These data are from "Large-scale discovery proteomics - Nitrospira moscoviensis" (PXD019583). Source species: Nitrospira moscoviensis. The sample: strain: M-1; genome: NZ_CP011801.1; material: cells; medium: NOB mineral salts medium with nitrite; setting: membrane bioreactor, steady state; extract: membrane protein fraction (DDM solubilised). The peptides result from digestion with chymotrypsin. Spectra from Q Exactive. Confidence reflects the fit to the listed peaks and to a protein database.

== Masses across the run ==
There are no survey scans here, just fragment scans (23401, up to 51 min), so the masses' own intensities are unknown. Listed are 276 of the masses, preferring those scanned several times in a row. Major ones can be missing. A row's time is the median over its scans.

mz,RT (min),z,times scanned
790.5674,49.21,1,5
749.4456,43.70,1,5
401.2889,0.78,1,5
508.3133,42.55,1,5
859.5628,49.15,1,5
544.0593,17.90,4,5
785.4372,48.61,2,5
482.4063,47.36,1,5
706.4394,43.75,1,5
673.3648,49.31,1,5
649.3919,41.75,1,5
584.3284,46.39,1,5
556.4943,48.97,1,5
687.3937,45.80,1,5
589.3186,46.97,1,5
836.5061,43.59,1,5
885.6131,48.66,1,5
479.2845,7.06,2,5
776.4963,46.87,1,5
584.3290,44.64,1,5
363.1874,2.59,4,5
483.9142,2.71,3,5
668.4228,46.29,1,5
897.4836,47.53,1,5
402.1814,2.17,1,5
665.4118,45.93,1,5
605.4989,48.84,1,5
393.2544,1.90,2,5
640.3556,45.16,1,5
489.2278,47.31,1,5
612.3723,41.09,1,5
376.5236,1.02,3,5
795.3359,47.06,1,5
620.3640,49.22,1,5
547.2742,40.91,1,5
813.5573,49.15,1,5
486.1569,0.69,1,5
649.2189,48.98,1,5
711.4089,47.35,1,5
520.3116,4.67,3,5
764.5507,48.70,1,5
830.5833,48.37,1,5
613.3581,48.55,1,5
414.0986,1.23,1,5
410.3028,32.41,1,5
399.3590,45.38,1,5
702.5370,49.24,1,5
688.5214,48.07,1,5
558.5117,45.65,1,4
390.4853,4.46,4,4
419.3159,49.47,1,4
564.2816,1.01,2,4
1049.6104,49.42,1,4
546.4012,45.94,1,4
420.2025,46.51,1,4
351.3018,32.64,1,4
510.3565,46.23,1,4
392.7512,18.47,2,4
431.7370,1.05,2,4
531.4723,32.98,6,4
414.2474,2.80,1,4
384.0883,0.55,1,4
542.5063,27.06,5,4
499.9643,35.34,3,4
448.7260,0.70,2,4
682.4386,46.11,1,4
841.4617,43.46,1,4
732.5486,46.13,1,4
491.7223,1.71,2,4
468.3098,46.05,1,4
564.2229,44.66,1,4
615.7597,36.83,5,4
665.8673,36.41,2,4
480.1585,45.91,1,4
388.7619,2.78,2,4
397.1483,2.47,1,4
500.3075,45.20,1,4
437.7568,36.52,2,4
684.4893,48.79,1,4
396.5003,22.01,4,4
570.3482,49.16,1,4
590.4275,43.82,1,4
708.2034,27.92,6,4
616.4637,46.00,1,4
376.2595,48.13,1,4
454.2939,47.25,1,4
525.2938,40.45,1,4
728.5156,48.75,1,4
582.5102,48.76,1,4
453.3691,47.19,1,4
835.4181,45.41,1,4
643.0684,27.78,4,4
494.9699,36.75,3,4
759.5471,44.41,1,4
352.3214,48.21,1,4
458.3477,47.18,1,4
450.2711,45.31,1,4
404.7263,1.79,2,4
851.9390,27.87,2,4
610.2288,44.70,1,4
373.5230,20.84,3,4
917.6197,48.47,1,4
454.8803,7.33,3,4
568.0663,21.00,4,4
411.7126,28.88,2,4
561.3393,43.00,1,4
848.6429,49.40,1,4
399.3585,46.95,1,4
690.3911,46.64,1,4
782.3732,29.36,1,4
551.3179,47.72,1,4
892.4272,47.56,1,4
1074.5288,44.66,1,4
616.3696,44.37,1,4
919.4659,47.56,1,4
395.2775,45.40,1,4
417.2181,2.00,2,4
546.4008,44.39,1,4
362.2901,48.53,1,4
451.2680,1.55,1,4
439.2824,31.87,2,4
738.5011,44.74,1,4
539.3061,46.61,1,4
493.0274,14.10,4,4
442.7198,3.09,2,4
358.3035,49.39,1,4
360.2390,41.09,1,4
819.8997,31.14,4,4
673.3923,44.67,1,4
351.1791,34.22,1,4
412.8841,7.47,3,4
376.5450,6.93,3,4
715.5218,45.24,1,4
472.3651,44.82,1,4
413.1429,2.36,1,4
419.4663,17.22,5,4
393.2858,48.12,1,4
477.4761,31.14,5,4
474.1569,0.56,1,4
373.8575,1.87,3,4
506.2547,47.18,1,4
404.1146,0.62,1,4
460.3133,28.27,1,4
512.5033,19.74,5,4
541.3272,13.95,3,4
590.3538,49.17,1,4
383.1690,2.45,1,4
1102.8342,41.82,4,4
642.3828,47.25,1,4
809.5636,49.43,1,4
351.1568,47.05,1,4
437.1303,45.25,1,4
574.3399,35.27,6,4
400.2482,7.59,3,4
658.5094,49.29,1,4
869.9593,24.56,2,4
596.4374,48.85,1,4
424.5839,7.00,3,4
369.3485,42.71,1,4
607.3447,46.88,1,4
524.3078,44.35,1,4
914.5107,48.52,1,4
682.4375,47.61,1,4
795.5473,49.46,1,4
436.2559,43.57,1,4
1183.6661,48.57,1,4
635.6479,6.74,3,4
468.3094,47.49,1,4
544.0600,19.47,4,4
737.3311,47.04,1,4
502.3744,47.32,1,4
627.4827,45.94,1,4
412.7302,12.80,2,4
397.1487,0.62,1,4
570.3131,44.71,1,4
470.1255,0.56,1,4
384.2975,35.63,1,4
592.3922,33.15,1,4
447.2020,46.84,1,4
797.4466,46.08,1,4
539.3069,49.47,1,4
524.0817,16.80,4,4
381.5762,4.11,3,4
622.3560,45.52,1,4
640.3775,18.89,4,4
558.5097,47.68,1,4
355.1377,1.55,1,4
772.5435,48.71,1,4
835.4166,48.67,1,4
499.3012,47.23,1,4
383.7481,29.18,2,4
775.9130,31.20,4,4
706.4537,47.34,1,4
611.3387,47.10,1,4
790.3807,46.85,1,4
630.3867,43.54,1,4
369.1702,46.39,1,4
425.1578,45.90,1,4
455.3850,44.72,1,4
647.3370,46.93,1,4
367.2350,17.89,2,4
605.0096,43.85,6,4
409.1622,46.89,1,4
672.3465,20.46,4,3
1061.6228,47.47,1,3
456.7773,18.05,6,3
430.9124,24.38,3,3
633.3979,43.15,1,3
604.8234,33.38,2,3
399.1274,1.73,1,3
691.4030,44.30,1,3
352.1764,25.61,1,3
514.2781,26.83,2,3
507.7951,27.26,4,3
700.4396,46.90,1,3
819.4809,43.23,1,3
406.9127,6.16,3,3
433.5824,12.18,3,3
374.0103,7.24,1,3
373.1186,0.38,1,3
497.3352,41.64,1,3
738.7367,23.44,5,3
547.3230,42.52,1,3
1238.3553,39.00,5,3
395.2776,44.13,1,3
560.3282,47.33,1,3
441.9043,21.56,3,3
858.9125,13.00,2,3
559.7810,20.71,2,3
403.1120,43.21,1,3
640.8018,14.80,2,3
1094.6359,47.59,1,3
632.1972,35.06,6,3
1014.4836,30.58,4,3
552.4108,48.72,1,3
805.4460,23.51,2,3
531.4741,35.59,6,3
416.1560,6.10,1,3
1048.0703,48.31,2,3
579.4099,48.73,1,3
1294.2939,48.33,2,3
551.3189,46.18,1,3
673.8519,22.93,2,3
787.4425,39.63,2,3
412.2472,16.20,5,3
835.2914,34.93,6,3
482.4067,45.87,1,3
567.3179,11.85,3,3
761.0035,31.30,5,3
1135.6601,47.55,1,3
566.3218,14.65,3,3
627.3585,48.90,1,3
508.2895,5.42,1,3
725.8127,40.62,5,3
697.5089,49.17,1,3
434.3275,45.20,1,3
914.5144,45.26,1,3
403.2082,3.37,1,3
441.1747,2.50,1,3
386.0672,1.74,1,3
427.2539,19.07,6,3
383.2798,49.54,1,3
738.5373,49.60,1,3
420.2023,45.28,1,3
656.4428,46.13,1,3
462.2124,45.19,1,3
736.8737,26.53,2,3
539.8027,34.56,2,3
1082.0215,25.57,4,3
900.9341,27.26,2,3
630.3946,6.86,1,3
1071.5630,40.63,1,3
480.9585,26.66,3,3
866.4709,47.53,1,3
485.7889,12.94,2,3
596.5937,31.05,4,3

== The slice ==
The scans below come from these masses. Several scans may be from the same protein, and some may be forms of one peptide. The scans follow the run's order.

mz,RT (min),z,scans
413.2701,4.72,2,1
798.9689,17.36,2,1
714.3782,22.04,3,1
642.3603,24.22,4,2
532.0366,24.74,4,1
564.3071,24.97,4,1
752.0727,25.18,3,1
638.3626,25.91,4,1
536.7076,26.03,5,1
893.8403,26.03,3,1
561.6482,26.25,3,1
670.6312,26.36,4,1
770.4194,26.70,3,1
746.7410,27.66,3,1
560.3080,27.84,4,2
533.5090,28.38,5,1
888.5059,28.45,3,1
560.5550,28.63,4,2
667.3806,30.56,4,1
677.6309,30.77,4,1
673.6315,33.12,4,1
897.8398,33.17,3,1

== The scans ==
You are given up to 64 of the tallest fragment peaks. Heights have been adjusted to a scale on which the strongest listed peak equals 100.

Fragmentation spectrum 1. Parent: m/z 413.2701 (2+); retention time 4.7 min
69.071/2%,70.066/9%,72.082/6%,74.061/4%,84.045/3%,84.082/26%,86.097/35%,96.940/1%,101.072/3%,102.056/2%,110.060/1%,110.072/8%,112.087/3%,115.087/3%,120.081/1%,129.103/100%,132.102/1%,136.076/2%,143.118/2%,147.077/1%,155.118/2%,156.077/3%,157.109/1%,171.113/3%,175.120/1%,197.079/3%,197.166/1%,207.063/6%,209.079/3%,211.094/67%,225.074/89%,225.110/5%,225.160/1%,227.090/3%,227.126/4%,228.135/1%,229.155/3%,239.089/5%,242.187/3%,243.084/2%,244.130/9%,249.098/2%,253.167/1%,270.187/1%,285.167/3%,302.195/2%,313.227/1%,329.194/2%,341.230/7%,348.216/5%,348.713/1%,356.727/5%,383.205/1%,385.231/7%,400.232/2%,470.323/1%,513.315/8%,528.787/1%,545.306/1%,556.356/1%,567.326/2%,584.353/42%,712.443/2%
Ions assigned:
70.066,P immonium
84.045,Q-NH3 immonium
84.082,K-NH3 immonium
86.097,L/I immonium
101.072,Q immonium
112.087,R-NH3 immonium
147.077,y1
225.160,b2-NH3
242.187,b2
244.130,y2
313.227,b3
341.230,ALR internal
348.216,y6-NH3++
356.727,y6++
383.205,y3-NH3
400.232,y3
513.315,y4
567.326,y5-NH3
584.353,y5
712.443,y6
Interpretation: IKALRPQ, probability 99%
Source protein: Putative Outer membrane protein, OmpA/MotB family (NITMOv2_0198, A0A0K2G6R5)

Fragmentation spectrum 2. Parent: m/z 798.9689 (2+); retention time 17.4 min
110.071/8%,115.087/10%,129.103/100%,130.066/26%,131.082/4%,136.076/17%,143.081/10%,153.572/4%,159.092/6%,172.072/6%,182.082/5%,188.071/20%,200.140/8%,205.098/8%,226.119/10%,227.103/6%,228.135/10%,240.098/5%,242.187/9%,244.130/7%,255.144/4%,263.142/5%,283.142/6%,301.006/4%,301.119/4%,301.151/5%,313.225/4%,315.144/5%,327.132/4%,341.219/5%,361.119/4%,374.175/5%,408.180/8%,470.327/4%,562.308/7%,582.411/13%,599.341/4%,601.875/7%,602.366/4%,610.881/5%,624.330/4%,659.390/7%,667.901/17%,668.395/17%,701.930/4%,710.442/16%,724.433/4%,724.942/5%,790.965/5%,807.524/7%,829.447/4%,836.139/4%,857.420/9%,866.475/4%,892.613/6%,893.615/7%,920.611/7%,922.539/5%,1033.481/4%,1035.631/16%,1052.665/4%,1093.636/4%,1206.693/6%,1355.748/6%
Against scan 1, this peptide measures about 771.40 Da heavier. Recurring here: that scan's b2 and b3. Shifted by that mass: scan 1's y5 to 1355.748 (y12 here).
Ions assigned:
242.187,b2
263.142,y2
301.151,DKG internal
313.225,b3
562.308,y5
582.411,b5
601.875,b11-H2O++
602.366,b11-NH3++
610.881,b11++
659.390,b12-NH3++
667.901,b12++
724.433,b13++
724.942,b13++ 13C
807.524,b7
892.613,a8
920.611,b8
1035.631,b9
1355.748,y12
Interpretation: IKALRPQIDKGNIM, probability 99%
Source protein: Putative Outer membrane protein, OmpA/MotB family (NITMOv2_0198, A0A0K2G6R5)

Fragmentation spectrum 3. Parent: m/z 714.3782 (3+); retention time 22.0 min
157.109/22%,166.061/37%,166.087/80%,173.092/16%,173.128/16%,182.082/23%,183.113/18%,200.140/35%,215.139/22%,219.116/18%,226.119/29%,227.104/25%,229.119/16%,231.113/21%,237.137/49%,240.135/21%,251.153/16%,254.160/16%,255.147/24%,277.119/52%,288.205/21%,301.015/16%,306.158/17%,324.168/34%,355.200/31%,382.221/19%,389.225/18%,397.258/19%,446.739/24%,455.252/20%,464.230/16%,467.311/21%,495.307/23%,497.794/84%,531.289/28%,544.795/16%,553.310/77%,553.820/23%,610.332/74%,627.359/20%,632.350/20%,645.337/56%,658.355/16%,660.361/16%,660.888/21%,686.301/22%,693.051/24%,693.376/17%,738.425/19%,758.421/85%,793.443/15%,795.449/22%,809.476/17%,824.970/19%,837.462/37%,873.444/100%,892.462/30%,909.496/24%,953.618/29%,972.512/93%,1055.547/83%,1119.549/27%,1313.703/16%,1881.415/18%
Ions assigned:
237.137,b2-NH3
254.160,b2
288.205,y2
382.221,b3
389.225,b7-H2O++
446.739,b8-NH3++
455.252,b8++
467.311,a4
495.307,b4
531.289,y4
610.332,b5
645.337,y5
738.425,b6
758.421,y6
795.449,b7
873.444,y7
892.462,b8-NH3
909.496,b8
972.512,y8
1055.547,y9-CH4SO
1119.549,y9
Interpretation: RPQIDKGNIM[Oxidation]VDLNNERL, probability 99%
Source protein: Putative Outer membrane protein, OmpA/MotB family (NITMOv2_0198, A0A0K2G6R5)

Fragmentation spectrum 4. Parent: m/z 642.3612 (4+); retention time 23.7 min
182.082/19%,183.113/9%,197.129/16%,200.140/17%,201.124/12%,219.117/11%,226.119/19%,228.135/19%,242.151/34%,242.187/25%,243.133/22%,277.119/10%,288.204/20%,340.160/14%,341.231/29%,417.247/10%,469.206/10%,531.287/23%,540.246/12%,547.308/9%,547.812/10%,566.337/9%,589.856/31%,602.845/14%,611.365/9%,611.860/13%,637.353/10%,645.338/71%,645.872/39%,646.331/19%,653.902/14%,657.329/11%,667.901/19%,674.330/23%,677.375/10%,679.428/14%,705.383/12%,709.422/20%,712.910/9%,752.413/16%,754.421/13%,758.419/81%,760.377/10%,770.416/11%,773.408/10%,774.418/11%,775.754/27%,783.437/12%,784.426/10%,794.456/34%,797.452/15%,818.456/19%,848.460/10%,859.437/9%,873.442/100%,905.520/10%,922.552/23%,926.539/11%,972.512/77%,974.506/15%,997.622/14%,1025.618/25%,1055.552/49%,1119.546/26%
Compared with scan 3, the neutral mass is about 425.30 Da heavier. Shared peaks include that scan's y2, y4, y5, y6, y7, y8 and y9. Moved by the same mass, divided by the ion's charge: scan 3's b8++ to 667.901 (b12++ here).
Ions assigned:
242.187,b2
288.204,y2
341.231,ALR internal
417.247,y3
531.287,y4
645.338,y5
667.901,b12++
758.419,y6
775.754,y20+++
818.456,y21+++
873.442,y7
972.512,y8
1055.552,y9-CH4SO
1119.546,y9
Interpretation: IKALRPQIDKGNIM[Oxidation]VDLNNERL, probability 98%
Source protein: Putative Outer membrane protein, OmpA/MotB family (NITMOv2_0198, A0A0K2G6R5)

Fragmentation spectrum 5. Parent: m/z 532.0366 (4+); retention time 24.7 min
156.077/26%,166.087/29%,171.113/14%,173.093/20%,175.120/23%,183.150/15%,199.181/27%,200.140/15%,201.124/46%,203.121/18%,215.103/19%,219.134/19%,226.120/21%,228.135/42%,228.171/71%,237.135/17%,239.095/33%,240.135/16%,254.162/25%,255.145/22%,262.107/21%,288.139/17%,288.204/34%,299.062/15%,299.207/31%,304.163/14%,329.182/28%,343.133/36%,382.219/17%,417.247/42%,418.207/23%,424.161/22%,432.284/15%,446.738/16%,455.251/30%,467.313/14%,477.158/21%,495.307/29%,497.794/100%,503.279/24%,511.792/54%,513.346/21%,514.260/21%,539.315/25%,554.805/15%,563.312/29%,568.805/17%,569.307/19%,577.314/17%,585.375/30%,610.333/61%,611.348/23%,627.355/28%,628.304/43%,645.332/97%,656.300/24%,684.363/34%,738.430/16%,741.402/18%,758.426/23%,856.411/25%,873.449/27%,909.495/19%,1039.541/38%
Compared with scan 3, the neutral mass is about 16.00 Da lighter. The peaks in common include scan 3's b5, b6, b8, b8++, y2, y5, y6 and y7.
Ions assigned:
237.135,b2-NH3
254.162,b2
288.204,y2
382.219,b3
417.247,y3
446.738,b8-NH3++
455.251,b8++
467.313,a4
495.307,b4
503.279,b9-NH3++
511.792,b9++
514.260,y4-NH3
568.805,b10-NH3++
569.307,b10-NH3++ 13C
577.314,b10++
610.333,b5
628.304,y5-NH3
645.332,y5
684.363,b12++
738.430,b6
758.426,y6
856.411,y7-NH3
873.449,y7
909.495,b8
Interpretation: RPQIDKGNIMVDLNNERL, probability 99%
Source protein: Putative Outer membrane protein, OmpA/MotB family (NITMOv2_0198, A0A0K2G6R5)

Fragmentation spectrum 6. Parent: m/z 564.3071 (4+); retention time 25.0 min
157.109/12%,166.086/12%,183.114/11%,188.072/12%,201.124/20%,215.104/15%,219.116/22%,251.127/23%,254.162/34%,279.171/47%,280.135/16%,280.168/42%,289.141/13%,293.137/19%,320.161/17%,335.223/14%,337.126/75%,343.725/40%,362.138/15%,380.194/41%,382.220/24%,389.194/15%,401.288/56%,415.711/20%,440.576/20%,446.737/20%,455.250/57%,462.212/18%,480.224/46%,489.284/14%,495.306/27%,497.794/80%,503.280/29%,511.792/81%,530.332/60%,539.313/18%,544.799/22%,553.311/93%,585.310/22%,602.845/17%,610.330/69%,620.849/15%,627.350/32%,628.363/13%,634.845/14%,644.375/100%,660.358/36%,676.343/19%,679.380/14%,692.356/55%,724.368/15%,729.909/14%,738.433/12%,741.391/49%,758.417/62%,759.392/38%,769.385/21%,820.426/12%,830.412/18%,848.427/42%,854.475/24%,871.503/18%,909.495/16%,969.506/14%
Relative to scan 3, the neutral mass is about 113.09 Da heavier. Recurring here: scan 3's b2, b3, b4, b5, b6, b8 and b8++. Moved by the same mass: scan 3's y2 to 401.288 (y3 here), y4 to 644.375 (y5 here), y5 to 758.417 (y6 here), y6 to 871.503 (y7 here).
Ions assigned:
215.104,VD internal
254.162,b2
362.138,M[Oxidation]VD internal
382.220,b3
401.288,y3
446.737,b8-NH3++
455.250,b8++
495.306,b4
503.280,b9-NH3++
511.792,b9++
530.332,y4
585.310,b10++
610.330,b5
627.350,y5-NH3
634.845,b11++
644.375,y5
692.356,b12++
738.433,b6
741.391,y6-NH3
758.417,y6
854.475,y7-NH3
871.503,y7
909.495,b8
969.506,y8-NH3
Interpretation: RPQIDKGNIM[Oxidation]VDLNNERLL, probability 99%
Source protein: Putative Outer membrane protein, OmpA/MotB family (NITMOv2_0198, A0A0K2G6R5)

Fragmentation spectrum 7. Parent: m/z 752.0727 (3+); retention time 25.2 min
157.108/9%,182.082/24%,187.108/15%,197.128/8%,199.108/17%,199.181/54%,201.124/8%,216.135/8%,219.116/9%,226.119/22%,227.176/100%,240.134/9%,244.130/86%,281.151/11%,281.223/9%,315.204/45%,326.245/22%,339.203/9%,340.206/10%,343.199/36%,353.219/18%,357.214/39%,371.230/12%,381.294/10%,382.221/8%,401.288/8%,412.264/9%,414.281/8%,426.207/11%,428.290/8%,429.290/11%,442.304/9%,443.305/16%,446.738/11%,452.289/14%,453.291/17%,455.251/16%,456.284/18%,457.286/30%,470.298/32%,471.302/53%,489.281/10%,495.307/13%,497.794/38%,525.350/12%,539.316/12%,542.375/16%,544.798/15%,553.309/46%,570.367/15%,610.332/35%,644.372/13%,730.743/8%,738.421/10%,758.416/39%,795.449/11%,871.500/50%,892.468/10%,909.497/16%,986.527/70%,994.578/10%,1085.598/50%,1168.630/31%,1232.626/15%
The same neutral mass as scan 6, at another charge and at about the same time. The peaks in common include scan 6's b5, b6, b8, b8++, y3, y5, y6 and y7.
Ions assigned:
227.176,y2-H2O
339.203,PQI internal
357.214,IDK internal
382.221,b3
401.288,y3
446.738,b8-NH3++
455.251,b8++
495.307,b4
610.332,b5
644.372,y5
730.743,parent-CH4SO+++
738.421,b6
758.416,y6
795.449,b7
871.500,y7
892.468,b8-NH3
909.497,b8
986.527,y8
1085.598,y9
1168.630,y10-CH4SO
1232.626,y10
Interpretation: RPQIDKGNIM[Oxidation]VDLNNERLL, probability 99%
Source protein: Putative Outer membrane protein, OmpA/MotB family (NITMOv2_0198, A0A0K2G6R5)

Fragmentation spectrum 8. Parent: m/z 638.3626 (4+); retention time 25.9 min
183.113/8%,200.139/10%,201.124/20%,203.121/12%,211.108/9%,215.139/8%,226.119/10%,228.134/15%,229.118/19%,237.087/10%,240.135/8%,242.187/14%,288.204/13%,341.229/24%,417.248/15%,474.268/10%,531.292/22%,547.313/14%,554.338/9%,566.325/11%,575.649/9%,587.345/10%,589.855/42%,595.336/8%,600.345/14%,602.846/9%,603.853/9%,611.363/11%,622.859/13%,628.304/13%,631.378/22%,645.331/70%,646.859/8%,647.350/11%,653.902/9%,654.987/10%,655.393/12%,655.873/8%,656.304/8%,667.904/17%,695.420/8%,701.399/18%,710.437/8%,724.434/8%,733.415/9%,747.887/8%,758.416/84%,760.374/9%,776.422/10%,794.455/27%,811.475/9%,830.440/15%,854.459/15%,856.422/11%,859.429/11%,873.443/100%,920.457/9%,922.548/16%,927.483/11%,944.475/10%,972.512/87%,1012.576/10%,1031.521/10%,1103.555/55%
Relative to scan 4, this peptide measures about 15.99 Da lighter. Shared peaks include scan 4's b12++, y2, y3, y4, y5, y6, y7 and y8. Moved by the same mass: scan 4's y9 to 1103.555.
Ions assigned:
200.139,KA internal
201.124,ID-CO internal
226.119,PQ internal
228.134,NI internal
229.118,ID internal
242.187,b2
288.204,y2
341.229,ALR internal
417.248,y3
531.292,y4
628.304,y5-NH3
645.331,y5
667.904,b12++
758.416,y6
856.422,y7-NH3
873.443,y7
927.483,y16-H2O++
972.512,y8
1103.555,y9
Interpretation: IKALRPQIDKGNIMVDLNNERL, probability 90%
Source protein: Putative Outer membrane protein, OmpA/MotB family (NITMOv2_0198, A0A0K2G6R5)

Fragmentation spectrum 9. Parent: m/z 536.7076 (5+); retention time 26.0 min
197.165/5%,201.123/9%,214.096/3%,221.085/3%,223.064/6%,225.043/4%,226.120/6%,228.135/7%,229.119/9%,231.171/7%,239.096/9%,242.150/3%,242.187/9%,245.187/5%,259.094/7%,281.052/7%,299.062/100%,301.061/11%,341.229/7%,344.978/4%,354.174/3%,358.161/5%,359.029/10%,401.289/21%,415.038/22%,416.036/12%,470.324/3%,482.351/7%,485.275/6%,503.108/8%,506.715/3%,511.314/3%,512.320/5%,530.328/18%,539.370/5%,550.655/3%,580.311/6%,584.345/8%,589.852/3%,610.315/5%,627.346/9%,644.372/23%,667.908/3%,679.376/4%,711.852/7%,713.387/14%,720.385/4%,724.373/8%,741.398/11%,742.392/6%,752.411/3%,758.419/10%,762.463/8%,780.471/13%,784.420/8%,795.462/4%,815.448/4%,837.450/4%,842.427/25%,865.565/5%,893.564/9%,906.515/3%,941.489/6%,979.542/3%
Relative to scan 4, the neutral mass is about 113.09 Da heavier. Recurring here: that scan's b2 and b12++. Moved by the same mass: that scan's y2 to 401.289 (y3 here), y3 to 530.328 (y4 here), y4 to 644.372 (y5 here), y5 to 758.419 (y6 here).
Ions assigned:
242.187,b2
245.187,y2
341.229,ALR internal
401.289,y3
485.275,QIDK internal
512.320,y4-H2O
530.328,y4
627.346,y5-NH3
644.372,y5
667.908,b12++
679.376,b18+++
741.398,y6-NH3
758.419,y6
Interpretation: IKALRPQIDKGNIM[Oxidation]VDLNNERLL, probability 90%
Source protein: Putative Outer membrane protein, OmpA/MotB family (NITMOv2_0198, A0A0K2G6R5)

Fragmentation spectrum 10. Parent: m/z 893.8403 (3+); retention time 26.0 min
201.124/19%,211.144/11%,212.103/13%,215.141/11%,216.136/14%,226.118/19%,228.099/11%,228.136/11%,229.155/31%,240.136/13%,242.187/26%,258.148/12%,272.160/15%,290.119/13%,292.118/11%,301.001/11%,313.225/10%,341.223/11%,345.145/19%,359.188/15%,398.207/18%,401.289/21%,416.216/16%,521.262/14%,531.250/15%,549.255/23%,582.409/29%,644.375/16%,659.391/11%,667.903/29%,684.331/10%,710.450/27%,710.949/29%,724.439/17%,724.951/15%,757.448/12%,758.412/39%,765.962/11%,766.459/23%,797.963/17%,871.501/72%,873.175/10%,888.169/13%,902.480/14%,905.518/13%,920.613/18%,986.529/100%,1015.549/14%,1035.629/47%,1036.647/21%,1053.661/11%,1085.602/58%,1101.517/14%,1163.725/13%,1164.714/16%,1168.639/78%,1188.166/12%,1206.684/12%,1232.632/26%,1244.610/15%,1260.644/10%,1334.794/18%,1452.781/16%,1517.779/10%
Same neutral mass as scan 9, at another charge and at about the same time. The peaks in common include that scan's b2, b12++, y3, y5 and y6.
Ions assigned:
226.118,PQ internal
228.136,NI internal
242.187,b2
313.225,b3
401.289,y3
582.409,b5
644.375,y5
659.391,b12-NH3++
667.903,b12++
724.439,b13++
758.412,y6
797.963,b14++
871.501,y7
888.169,parent-NH3+++
920.613,b8
986.529,y8
1035.629,b9
1085.602,y9
1163.725,b10
1168.639,y10-CH4SO
1232.632,y10
1334.794,b12
1452.781,y13-CH4SO
Interpretation: IKALRPQIDKGNIM[Oxidation]VDLNNERLL, probability 99%
Source protein: Putative Outer membrane protein, OmpA/MotB family (NITMOv2_0198, A0A0K2G6R5)

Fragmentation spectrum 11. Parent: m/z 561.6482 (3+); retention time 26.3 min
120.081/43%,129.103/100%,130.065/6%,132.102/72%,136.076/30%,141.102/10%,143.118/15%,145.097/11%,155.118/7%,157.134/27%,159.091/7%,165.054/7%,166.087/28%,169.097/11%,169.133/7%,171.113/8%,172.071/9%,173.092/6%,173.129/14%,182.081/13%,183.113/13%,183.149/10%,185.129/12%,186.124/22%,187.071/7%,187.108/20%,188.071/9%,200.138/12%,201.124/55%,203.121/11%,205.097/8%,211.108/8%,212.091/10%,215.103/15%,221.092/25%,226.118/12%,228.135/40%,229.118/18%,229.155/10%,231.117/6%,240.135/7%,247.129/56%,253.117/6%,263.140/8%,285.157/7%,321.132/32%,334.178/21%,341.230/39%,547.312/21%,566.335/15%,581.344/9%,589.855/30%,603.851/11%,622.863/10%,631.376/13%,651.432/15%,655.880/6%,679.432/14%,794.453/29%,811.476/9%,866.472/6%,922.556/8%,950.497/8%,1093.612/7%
Ions assigned:
132.102,y1
157.134,a2
185.129,b2
229.118,y2-H2O
247.129,y2
285.157,GNI internal
341.230,b3
547.312,b10++
566.335,b5
603.851,b11++
651.432,a6
679.432,b6
794.453,b7
922.556,b8
1093.612,b10
Interpretation: ALRPQIDKGNIMVDL, probability 99%
Source protein: Putative Outer membrane protein, OmpA/MotB family (NITMOv2_0198, A0A0K2G6R5)

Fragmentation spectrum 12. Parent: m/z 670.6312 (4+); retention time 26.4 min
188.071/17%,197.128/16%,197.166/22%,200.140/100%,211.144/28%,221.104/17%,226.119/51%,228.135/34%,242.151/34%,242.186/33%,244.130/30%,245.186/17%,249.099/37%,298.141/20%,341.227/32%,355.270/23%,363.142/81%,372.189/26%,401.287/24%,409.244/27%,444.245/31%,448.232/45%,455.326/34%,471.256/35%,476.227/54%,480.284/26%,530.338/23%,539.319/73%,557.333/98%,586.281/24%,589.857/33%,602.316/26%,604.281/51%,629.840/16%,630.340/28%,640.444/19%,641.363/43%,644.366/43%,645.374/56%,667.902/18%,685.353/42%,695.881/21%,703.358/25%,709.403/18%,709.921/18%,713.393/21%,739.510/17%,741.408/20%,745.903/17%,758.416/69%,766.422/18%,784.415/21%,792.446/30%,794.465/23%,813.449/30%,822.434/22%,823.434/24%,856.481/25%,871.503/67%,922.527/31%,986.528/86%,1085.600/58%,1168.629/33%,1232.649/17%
The same neutral mass as scan 10, at another charge and at about the same time. Shared peaks include scan 10's b12++, y3, y5, y6, y7, y8, y9 and y10.
Ions assigned:
242.186,b2
245.186,y2
341.227,ALR internal
401.287,y3
530.338,y4
641.363,b17+++
644.366,y5
667.902,b12++
758.416,y6
813.449,y21+++
871.503,y7
986.528,y8
1085.600,y9
1168.629,y10-CH4SO
1232.649,y10
Interpretation: IKALRPQIDKGNIM[Oxidation]VDLNNERLL, probability 99%
Source protein: Putative Outer membrane protein, OmpA/MotB family (NITMOv2_0198, A0A0K2G6R5)

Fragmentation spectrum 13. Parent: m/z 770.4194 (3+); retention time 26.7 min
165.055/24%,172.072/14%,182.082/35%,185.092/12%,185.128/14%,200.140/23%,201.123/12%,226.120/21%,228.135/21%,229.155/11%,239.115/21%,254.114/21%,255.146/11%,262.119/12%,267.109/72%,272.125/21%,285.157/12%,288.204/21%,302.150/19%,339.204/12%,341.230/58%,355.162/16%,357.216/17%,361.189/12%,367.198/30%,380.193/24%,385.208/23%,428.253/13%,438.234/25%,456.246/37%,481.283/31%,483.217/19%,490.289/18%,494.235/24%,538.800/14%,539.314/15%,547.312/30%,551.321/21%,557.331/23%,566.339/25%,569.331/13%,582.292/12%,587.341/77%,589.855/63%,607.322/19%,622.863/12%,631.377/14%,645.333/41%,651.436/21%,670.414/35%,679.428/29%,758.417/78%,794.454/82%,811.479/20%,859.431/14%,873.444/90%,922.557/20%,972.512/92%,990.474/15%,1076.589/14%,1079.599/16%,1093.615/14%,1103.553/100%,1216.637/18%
Relative to scan 5, the neutral mass is about 184.12 Da heavier. The peaks in common include scan 5's y2, y5, y6 and y7. Shifted by that mass: scan 5's b3 to 566.339 (b5 here), b4 to 679.428 (b6 here), b5 to 794.454 (b7 here), b6 to 922.557 (b8 here), b8 to 1093.615 (b10 here).
Ions assigned:
172.072,GN internal
185.128,b2
200.140,NI-CO internal
226.120,PQ internal
228.135,NI internal
285.157,GNI internal
288.204,y2
339.204,PQI internal
341.230,b3
357.216,IDK internal
481.283,b9-H2O++
490.289,b9++
538.800,b10-NH3++
547.312,b10++
566.339,b5
645.333,y5
651.436,a6
679.428,b6
758.417,y6
794.454,b7
873.444,y7
922.557,b8
972.512,y8
1076.589,b10-NH3
1093.615,b10
1103.553,y9
1216.637,y10
Interpretation: ALRPQIDKGNIMVDLNNERL, probability 99%
Source protein: Putative Outer membrane protein, OmpA/MotB family (NITMOv2_0198, A0A0K2G6R5)

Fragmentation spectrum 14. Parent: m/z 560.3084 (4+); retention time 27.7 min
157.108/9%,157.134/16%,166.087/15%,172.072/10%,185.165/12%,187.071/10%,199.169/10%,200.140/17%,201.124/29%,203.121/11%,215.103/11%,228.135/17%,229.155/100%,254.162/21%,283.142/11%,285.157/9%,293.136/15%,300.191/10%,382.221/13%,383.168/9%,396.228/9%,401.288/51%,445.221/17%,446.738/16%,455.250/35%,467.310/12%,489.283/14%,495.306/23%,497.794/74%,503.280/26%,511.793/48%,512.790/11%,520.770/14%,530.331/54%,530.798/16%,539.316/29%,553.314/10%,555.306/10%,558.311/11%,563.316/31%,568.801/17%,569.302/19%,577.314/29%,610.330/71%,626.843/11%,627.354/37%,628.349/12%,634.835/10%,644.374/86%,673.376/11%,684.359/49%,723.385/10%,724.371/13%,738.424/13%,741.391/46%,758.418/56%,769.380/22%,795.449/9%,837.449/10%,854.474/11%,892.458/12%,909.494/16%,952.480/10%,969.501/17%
Relative to scan 7, this peptide measures about 15.99 Da lighter. Shared peaks include scan 7's b5, b6, b7, b8, b8++, y3, y5 and y6.
Ions assigned:
172.072,GN internal
200.140,NI-CO internal
215.103,VD internal
228.135,NI internal
254.162,b2
285.157,GNI internal
382.221,b3
401.288,y3
446.738,b8-NH3++
455.250,b8++
467.310,a4
495.306,b4
503.280,b9-NH3++
511.793,b9++
530.331,y4
568.801,b10-NH3++
569.302,b10-NH3++ 13C
577.314,b10++
610.330,b5
626.843,b11++
627.354,y5-NH3
644.374,y5
684.359,b12++
738.424,b6
741.391,y6-NH3
758.418,y6
795.449,b7
854.474,y7-NH3
892.458,b8-NH3
909.494,b8
969.501,y8-NH3
Interpretation: RPQIDKGNIMVDLNNERLL, probability 99%
Source protein: Putative Outer membrane protein, OmpA/MotB family (NITMOv2_0198, A0A0K2G6R5)

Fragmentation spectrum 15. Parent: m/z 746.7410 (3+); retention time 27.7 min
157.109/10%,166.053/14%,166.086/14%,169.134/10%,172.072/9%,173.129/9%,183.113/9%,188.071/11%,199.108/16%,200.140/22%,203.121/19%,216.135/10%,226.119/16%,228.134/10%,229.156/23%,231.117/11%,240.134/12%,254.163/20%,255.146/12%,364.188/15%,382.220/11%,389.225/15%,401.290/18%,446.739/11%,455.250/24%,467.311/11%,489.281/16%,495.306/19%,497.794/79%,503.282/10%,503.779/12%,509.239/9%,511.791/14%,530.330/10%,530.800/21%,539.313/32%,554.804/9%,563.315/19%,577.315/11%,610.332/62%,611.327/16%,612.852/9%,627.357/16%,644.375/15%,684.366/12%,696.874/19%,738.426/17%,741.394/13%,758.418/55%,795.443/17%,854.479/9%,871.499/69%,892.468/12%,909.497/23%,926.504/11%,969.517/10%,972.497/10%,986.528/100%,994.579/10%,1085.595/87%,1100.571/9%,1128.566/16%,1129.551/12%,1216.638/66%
Same neutral mass as scan 14, in a different charge state and at about the same time. The peaks in common include scan 14's b8++, b9++, b10++, b12++, y3, y4, y5 and y6.
Ions assigned:
172.072,GN internal
200.140,NI-CO internal
203.121,MV-CO internal
226.119,PQ internal
228.134,NI internal
231.117,MV internal
254.163,b2
382.220,b3
389.225,b7-H2O++
401.290,y3
446.739,b8-NH3++
455.250,b8++
467.311,a4
495.306,b4
503.282,b9-NH3++
503.779,b9-NH3++ 13C
511.791,b9++
530.330,y4
577.315,b10++
610.332,b5
627.357,y5-NH3
644.375,y5
684.366,b12++
738.426,b6
741.394,y6-NH3
758.418,y6
795.443,b7
854.479,y7-NH3
871.499,y7
892.468,b8-NH3
909.497,b8
969.517,y8-NH3
986.528,y8
1085.595,y9
1216.638,y10
Interpretation: RPQIDKGNIMVDLNNERLL, probability 99%
Source protein: Putative Outer membrane protein, OmpA/MotB family (NITMOv2_0198, A0A0K2G6R5)

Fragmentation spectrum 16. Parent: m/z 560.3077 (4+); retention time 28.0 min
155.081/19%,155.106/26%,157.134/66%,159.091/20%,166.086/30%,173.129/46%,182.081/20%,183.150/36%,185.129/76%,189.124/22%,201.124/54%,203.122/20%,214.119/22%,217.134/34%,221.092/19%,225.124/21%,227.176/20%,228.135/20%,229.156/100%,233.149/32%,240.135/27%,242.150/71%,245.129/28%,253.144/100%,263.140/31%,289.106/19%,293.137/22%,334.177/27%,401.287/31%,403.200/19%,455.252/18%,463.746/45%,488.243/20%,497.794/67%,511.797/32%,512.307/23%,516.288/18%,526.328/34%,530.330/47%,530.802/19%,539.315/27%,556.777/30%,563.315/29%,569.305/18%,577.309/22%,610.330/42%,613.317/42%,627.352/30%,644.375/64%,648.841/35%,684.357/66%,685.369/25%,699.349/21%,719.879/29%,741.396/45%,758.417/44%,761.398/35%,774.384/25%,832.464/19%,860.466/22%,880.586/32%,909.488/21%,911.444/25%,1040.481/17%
Same neutral mass as scan 15, in a different charge state and at about the same time. Recurring here: scan 15's b8++, b9++, b10++, b12++, y3, y4, y5 and y6.
Ions assigned:
227.176,y2-H2O
401.287,y3
455.252,b8++
511.797,b9++
530.330,y4
577.309,b10++
610.330,b5
613.317,b16+++
627.352,y5-NH3
644.375,y5
684.357,b12++
741.396,y6-NH3
758.417,y6
909.488,b8
Interpretation: RPQIDKGNIMVDLNNERLL, probability 99%
Source protein: Putative Outer membrane protein, OmpA/MotB family (NITMOv2_0198, A0A0K2G6R5)

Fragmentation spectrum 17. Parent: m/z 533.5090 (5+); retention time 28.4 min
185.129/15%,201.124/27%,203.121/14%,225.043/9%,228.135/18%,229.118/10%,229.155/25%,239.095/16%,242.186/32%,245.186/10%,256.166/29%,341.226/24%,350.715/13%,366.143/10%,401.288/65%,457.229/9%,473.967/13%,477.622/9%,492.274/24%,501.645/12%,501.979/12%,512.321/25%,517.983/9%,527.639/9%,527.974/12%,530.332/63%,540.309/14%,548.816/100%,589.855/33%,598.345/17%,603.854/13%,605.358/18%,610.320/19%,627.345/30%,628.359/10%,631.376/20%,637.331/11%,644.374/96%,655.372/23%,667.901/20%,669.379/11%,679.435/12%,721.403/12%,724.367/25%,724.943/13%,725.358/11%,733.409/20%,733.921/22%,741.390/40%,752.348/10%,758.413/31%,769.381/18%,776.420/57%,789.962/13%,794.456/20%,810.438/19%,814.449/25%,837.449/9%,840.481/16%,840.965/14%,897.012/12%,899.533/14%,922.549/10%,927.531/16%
Against scan 12, this peptide measures about 15.99 Da lighter. Shared peaks include scan 12's b2, b12++, y2, y3, y4, y5 and y6.
Ions assigned:
242.186,b2
245.186,y2
401.288,y3
512.321,y4-H2O
530.332,y4
598.345,b16+++
627.345,y5-NH3
644.374,y5
667.901,b12++
741.390,y6-NH3
758.413,y6
789.962,b14++
897.012,b16++
Interpretation: IKALRPQIDKGNIMVDLNNERLL, probability 90%
Source protein: Putative Outer membrane protein, OmpA/MotB family (NITMOv2_0198, A0A0K2G6R5)

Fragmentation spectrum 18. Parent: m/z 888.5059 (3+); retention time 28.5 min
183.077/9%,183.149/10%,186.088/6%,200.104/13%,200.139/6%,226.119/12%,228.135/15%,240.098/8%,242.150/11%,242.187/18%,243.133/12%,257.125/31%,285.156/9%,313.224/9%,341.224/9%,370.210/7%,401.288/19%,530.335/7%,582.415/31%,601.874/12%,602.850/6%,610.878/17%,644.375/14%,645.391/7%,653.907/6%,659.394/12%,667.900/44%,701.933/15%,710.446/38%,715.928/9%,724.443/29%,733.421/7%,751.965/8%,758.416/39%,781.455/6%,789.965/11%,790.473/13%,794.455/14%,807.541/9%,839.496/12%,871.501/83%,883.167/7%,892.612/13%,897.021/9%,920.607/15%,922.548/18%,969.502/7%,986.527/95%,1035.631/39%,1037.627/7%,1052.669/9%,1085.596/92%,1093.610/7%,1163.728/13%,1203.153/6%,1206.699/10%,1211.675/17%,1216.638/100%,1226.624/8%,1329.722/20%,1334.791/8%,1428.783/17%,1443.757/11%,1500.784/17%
The same neutral mass as scan 17, at another charge and at about the same time. Shared peaks include scan 17's b2, b12++, b14++, y3, y4, y5 and y6.
Ions assigned:
200.139,KA internal
226.119,PQ internal
228.135,NI internal
242.150,QI internal
242.187,b2
285.156,GNI internal
313.224,b3
401.288,y3
530.335,y4
582.415,b5
601.874,b11-H2O++
610.878,b11++
644.375,y5
667.900,b12++
715.928,b13-NH3++
724.443,b13++
758.416,y6
781.455,b14-NH3++
789.965,b14++
790.473,b14++ 13C
839.496,b15++
871.501,y7
892.612,a8
920.607,b8
969.502,y8-NH3
986.527,y8
1035.631,b9
1085.596,y9
1163.728,b10
1203.153,y21-NH3++
1211.675,y21++
1216.638,y10
1329.722,y11
1334.791,b12
1443.757,y12
1500.784,y13
Interpretation: IKALRPQIDKGNIMVDLNNERLL, probability 99%
Source protein: Putative Outer membrane protein, OmpA/MotB family (NITMOv2_0198, A0A0K2G6R5)

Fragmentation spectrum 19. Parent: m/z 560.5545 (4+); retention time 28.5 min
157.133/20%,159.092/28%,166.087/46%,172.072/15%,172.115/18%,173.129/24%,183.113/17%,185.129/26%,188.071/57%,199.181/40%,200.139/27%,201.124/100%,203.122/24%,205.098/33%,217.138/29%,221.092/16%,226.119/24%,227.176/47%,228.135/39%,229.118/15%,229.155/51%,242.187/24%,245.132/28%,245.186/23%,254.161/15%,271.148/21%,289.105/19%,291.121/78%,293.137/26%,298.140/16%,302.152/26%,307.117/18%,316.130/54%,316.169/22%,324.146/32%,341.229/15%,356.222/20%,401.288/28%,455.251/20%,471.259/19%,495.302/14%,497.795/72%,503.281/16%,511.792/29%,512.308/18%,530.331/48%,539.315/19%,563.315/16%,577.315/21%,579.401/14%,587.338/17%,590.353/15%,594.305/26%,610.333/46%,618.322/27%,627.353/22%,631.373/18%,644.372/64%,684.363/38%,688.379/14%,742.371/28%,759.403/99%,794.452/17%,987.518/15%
Relative to scan 14, the neutral mass is about 0.98 Da heavier. Shared peaks include scan 14's b5, b8++, b9++, b10++, b12++, y3, y4 and y5. Moved by the same mass: scan 14's y6 to 759.403.
Ions assigned:
227.176,y2-H2O
245.186,y2
254.161,b2
401.288,y3
455.251,b8++
495.302,b4
503.281,b9-NH3++
511.792,b9++
530.331,y4
577.315,b10++
610.333,b5
627.353,y5-NH3
644.372,y5
684.363,b12++
742.371,y6-NH3
759.403,y6
987.518,y8
Interpretation: RPQIDKGNIMVDLN[Deamidated]NERLL, probability 90% or RPQIDKGNIMVDLNN[Deamidated]ERLL, probability 5%
These differ only in where the modification sits.
Source protein: Putative Outer membrane protein, OmpA/MotB family (NITMOv2_0198, A0A0K2G6R5)

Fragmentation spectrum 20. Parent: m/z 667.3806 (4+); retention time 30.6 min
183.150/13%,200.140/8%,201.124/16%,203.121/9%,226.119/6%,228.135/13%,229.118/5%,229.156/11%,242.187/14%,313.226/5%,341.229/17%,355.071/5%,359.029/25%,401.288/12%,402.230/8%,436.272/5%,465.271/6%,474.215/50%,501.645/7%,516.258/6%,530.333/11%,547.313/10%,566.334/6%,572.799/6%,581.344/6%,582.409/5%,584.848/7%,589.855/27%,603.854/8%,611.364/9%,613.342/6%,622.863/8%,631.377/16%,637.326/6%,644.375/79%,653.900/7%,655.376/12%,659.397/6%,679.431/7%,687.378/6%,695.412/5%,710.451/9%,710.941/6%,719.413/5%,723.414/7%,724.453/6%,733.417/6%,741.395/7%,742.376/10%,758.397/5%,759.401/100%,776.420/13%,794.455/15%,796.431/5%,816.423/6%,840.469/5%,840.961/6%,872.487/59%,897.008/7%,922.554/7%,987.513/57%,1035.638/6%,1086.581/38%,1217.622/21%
Ions assigned:
200.140,KA internal
201.124,ID-CO internal
226.119,PQ internal
228.135,NI internal
229.118,ID internal
242.187,b2
313.226,b3
341.229,ALR internal
401.288,y3
530.333,y4
582.409,b5
644.375,y5
741.395,y6-H2O
742.376,y6-NH3
759.401,y6
872.487,y7
897.008,b16++
987.513,y8
1035.638,b9
1086.581,y9
1217.622,y10
Interpretation: IKALRPQIDKGNIMVDLN[Deamidated]NERLL at M+2, probability 90%
Source protein: Putative Outer membrane protein, OmpA/MotB family (NITMOv2_0198, A0A0K2G6R5)

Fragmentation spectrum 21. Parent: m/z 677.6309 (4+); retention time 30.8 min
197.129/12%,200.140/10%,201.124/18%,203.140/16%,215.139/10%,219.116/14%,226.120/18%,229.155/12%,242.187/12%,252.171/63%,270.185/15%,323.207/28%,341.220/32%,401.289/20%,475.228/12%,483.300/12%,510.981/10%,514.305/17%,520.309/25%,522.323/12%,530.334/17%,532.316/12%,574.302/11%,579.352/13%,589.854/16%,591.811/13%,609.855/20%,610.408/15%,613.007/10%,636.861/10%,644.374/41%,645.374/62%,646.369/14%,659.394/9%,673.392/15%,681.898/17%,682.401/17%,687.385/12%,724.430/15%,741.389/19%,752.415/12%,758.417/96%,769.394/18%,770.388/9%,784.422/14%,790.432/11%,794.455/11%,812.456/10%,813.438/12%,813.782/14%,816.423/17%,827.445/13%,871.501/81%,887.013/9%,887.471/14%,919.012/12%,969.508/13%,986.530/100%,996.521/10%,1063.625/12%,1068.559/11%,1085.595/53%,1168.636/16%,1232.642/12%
Against scan 9, this peptide measures about 27.99 Da heavier. Shared peaks include scan 9's y3, y4, y5 and y6. Moved by the same mass, divided by the ion's charge: scan 9's b2 to 270.185, b12++ to 681.898.
Ions assigned:
200.140,KA internal
226.120,PQ internal
242.187,a2
252.171,b2-H2O
270.185,b2
323.207,b3-H2O
341.220,b3
401.289,y3
475.228,IM[Oxidation]VD internal
530.334,y4
532.316,b9++
610.408,b5
613.007,b16+++
644.374,y5
673.392,b12-NH3++
681.898,b12++
682.401,b12++ 13C
741.389,y6-NH3
758.417,y6
813.438,y21+++
871.501,y7
919.012,b16++
969.508,y8-NH3
986.530,y8
1063.625,b9
1068.559,y9-NH3
1085.595,y9
1168.636,y10-CH4SO
1232.642,y10
Interpretation: [Formyl]-IKALRPQIDKGNIM[Oxidation]VDLNNERLL, probability 85% or other, probability 15%
Source protein: Putative Outer membrane protein, OmpA/MotB family (NITMOv2_0198, A0A0K2G6R5)

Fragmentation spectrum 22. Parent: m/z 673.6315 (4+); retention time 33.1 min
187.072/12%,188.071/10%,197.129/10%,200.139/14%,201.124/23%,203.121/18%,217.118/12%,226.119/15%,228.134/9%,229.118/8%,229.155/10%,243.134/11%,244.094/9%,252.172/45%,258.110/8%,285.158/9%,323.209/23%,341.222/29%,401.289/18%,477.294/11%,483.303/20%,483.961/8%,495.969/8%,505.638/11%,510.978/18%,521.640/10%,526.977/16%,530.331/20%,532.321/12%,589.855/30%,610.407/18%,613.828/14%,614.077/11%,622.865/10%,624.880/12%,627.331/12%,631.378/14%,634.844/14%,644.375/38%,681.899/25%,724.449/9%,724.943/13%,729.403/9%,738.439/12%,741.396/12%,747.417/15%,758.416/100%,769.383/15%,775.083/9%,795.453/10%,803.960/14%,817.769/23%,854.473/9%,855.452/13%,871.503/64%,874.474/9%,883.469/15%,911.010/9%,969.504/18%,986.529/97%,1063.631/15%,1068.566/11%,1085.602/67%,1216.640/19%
Against scan 21, this peptide measures about 16.00 Da lighter. The peaks in common include scan 21's b12++, y3, y4, y5, y6, y7, y8 and y9. Shifted by that mass, divided by the ion's charge: that scan's b16++ to 911.010, y10 to 1216.640.
Ions assigned:
200.139,KA internal
201.124,ID-CO internal
226.119,PQ internal
228.134,NI internal
229.118,ID internal
244.094,NE internal
252.172,b2-H2O
285.158,GNI internal
323.209,b3-H2O
341.222,b3
401.289,y3
530.331,y4
532.321,b9++
610.407,b5
624.880,b11++
644.375,y5
681.899,b12++
738.439,b13++
741.396,y6-NH3
758.416,y6
795.453,b14-NH3++
803.960,b14++
854.473,y7-NH3
871.503,y7
911.010,b16++
969.504,y8-NH3
986.529,y8
1063.631,b9
1068.566,y9-NH3
1085.602,y9
1216.640,y10
Interpretation: [Formyl]-IKALRPQIDKGNIMVDLNNERLL, probability 85% or other, probability 15%
Source protein: Putative Outer membrane protein, OmpA/MotB family (NITMOv2_0198, A0A0K2G6R5)

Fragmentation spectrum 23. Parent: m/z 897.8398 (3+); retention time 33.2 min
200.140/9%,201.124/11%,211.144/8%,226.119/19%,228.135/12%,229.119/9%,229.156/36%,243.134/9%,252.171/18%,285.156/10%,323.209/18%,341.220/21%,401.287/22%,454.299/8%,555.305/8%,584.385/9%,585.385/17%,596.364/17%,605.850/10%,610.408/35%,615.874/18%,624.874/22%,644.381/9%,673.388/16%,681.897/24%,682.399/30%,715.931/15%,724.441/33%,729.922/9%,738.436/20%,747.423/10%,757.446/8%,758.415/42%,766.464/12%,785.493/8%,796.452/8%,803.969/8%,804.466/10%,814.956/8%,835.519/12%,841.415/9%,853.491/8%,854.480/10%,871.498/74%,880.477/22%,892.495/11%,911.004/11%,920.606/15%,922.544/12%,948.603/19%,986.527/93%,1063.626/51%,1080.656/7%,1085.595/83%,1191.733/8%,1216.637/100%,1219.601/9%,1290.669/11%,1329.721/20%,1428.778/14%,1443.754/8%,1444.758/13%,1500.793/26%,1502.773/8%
The same neutral mass as scan 22, at another charge and at about the same time. Recurring here: scan 22's b16++, y3, y5, y6, y7, y8, y9 and y10.
Ions assigned:
200.140,KA internal
201.124,ID-CO internal
226.119,PQ internal
228.135,NI internal
229.119,ID internal
252.171,b2-H2O
285.156,GNI internal
323.209,b3-H2O
341.220,b3
401.287,y3
454.299,b4
596.364,b10++
610.408,b5
615.874,b11-H2O++
624.874,b11++
644.381,y5
673.388,b12-NH3++
681.897,b12++
682.399,b12++ 13C
729.922,b13-NH3++
738.436,b13++
758.415,y6
803.969,b14++
804.466,b14++ 13C
814.956,y14++
835.519,b7
853.491,b15++
854.480,y7-NH3
871.498,y7
911.004,b16++
920.606,a8
948.603,b8
986.527,y8
1063.626,b9
1085.595,y9
1191.733,b10
1216.637,y10
1329.721,y11
1443.754,y12
1444.758,y12 13C
1500.793,y13
Interpretation: [Formyl]-IKALRPQIDKGNIMVDLNNERLL, probability 85% or other, probability 15%
Source protein: Putative Outer membrane protein, OmpA/MotB family (NITMOv2_0198, A0A0K2G6R5)

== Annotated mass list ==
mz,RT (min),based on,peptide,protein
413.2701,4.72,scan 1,IKALRPQ,"Putative Outer membrane protein, OmpA/MotB family (A0A0K2G6R5)"
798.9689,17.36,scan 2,IKALRPQIDKGNIM,"Putative Outer membrane protein, OmpA/MotB family (A0A0K2G6R5)"
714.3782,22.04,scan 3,RPQIDKGNIM[Oxidation]VDLNNERL,"Putative Outer membrane protein, OmpA/MotB family (A0A0K2G6R5)"
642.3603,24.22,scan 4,IKALRPQIDKGNIM[Oxidation]VDLNNERL,"Putative Outer membrane protein, OmpA/MotB family (A0A0K2G6R5)"
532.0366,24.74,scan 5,RPQIDKGNIMVDLNNERL,"Putative Outer membrane protein, OmpA/MotB family (A0A0K2G6R5)"
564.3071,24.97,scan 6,RPQIDKGNIM[Oxidation]VDLNNERLL,"Putative Outer membrane protein, OmpA/MotB family (A0A0K2G6R5)"
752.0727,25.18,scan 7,RPQIDKGNIM[Oxidation]VDLNNERLL,"Putative Outer membrane protein, OmpA/MotB family (A0A0K2G6R5)"
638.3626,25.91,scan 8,IKALRPQIDKGNIMVDLNNERL,"Putative Outer membrane protein, OmpA/MotB family (A0A0K2G6R5)"
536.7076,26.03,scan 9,IKALRPQIDKGNIM[Oxidation]VDLNNERLL,"Putative Outer membrane protein, OmpA/MotB family (A0A0K2G6R5)"
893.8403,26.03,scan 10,IKALRPQIDKGNIM[Oxidation]VDLNNERLL,"Putative Outer membrane protein, OmpA/MotB family (A0A0K2G6R5)"
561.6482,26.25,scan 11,ALRPQIDKGNIMVDL,"Putative Outer membrane protein, OmpA/MotB family (A0A0K2G6R5)"
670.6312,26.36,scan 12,IKALRPQIDKGNIM[Oxidation]VDLNNERLL,"Putative Outer membrane protein, OmpA/MotB family (A0A0K2G6R5)"
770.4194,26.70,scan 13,ALRPQIDKGNIMVDLNNERL,"Putative Outer membrane protein, OmpA/MotB family (A0A0K2G6R5)"
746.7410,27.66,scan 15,RPQIDKGNIMVDLNNERLL,"Putative Outer membrane protein, OmpA/MotB family (A0A0K2G6R5)"
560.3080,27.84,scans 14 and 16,RPQIDKGNIMVDLNNERLL,"Putative Outer membrane protein, OmpA/MotB family (A0A0K2G6R5)"
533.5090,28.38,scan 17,IKALRPQIDKGNIMVDLNNERLL,"Putative Outer membrane protein, OmpA/MotB family (A0A0K2G6R5)"
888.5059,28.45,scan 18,IKALRPQIDKGNIMVDLNNERLL,"Putative Outer membrane protein, OmpA/MotB family (A0A0K2G6R5)"
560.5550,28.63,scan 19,RPQIDKGNIMVDLN[Deamidated]NERLL (site uncertain),"Putative Outer membrane protein, OmpA/MotB family (A0A0K2G6R5)"
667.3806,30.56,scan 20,IKALRPQIDKGNIMVDLN[Deamidated]NERLL at M+2,"Putative Outer membrane protein, OmpA/MotB family (A0A0K2G6R5)"
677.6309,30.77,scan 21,[Formyl]-IKALRPQIDKGNIM[Oxidation]VDLNNERLL,"Putative Outer membrane protein, OmpA/MotB family (A0A0K2G6R5)"
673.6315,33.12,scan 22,[Formyl]-IKALRPQIDKGNIMVDLNNERLL,"Putative Outer membrane protein, OmpA/MotB family (A0A0K2G6R5)"
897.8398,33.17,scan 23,[Formyl]-IKALRPQIDKGNIMVDLNNERLL,"Putative Outer membrane protein, OmpA/MotB family (A0A0K2G6R5)"

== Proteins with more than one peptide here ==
- Scans 1, 2, 3, 4, 5, 6, 7, 8, 9, 10, 11, 12, 13, 14, 15, 16, 17, 18, 19, 20, 21, 22 and 23: 8 peptides of Putative Outer membrane protein, OmpA/MotB family (NITMOv2_0198, A0A0K2G6R5). These scans cover residues 277-299 of its 415 residues.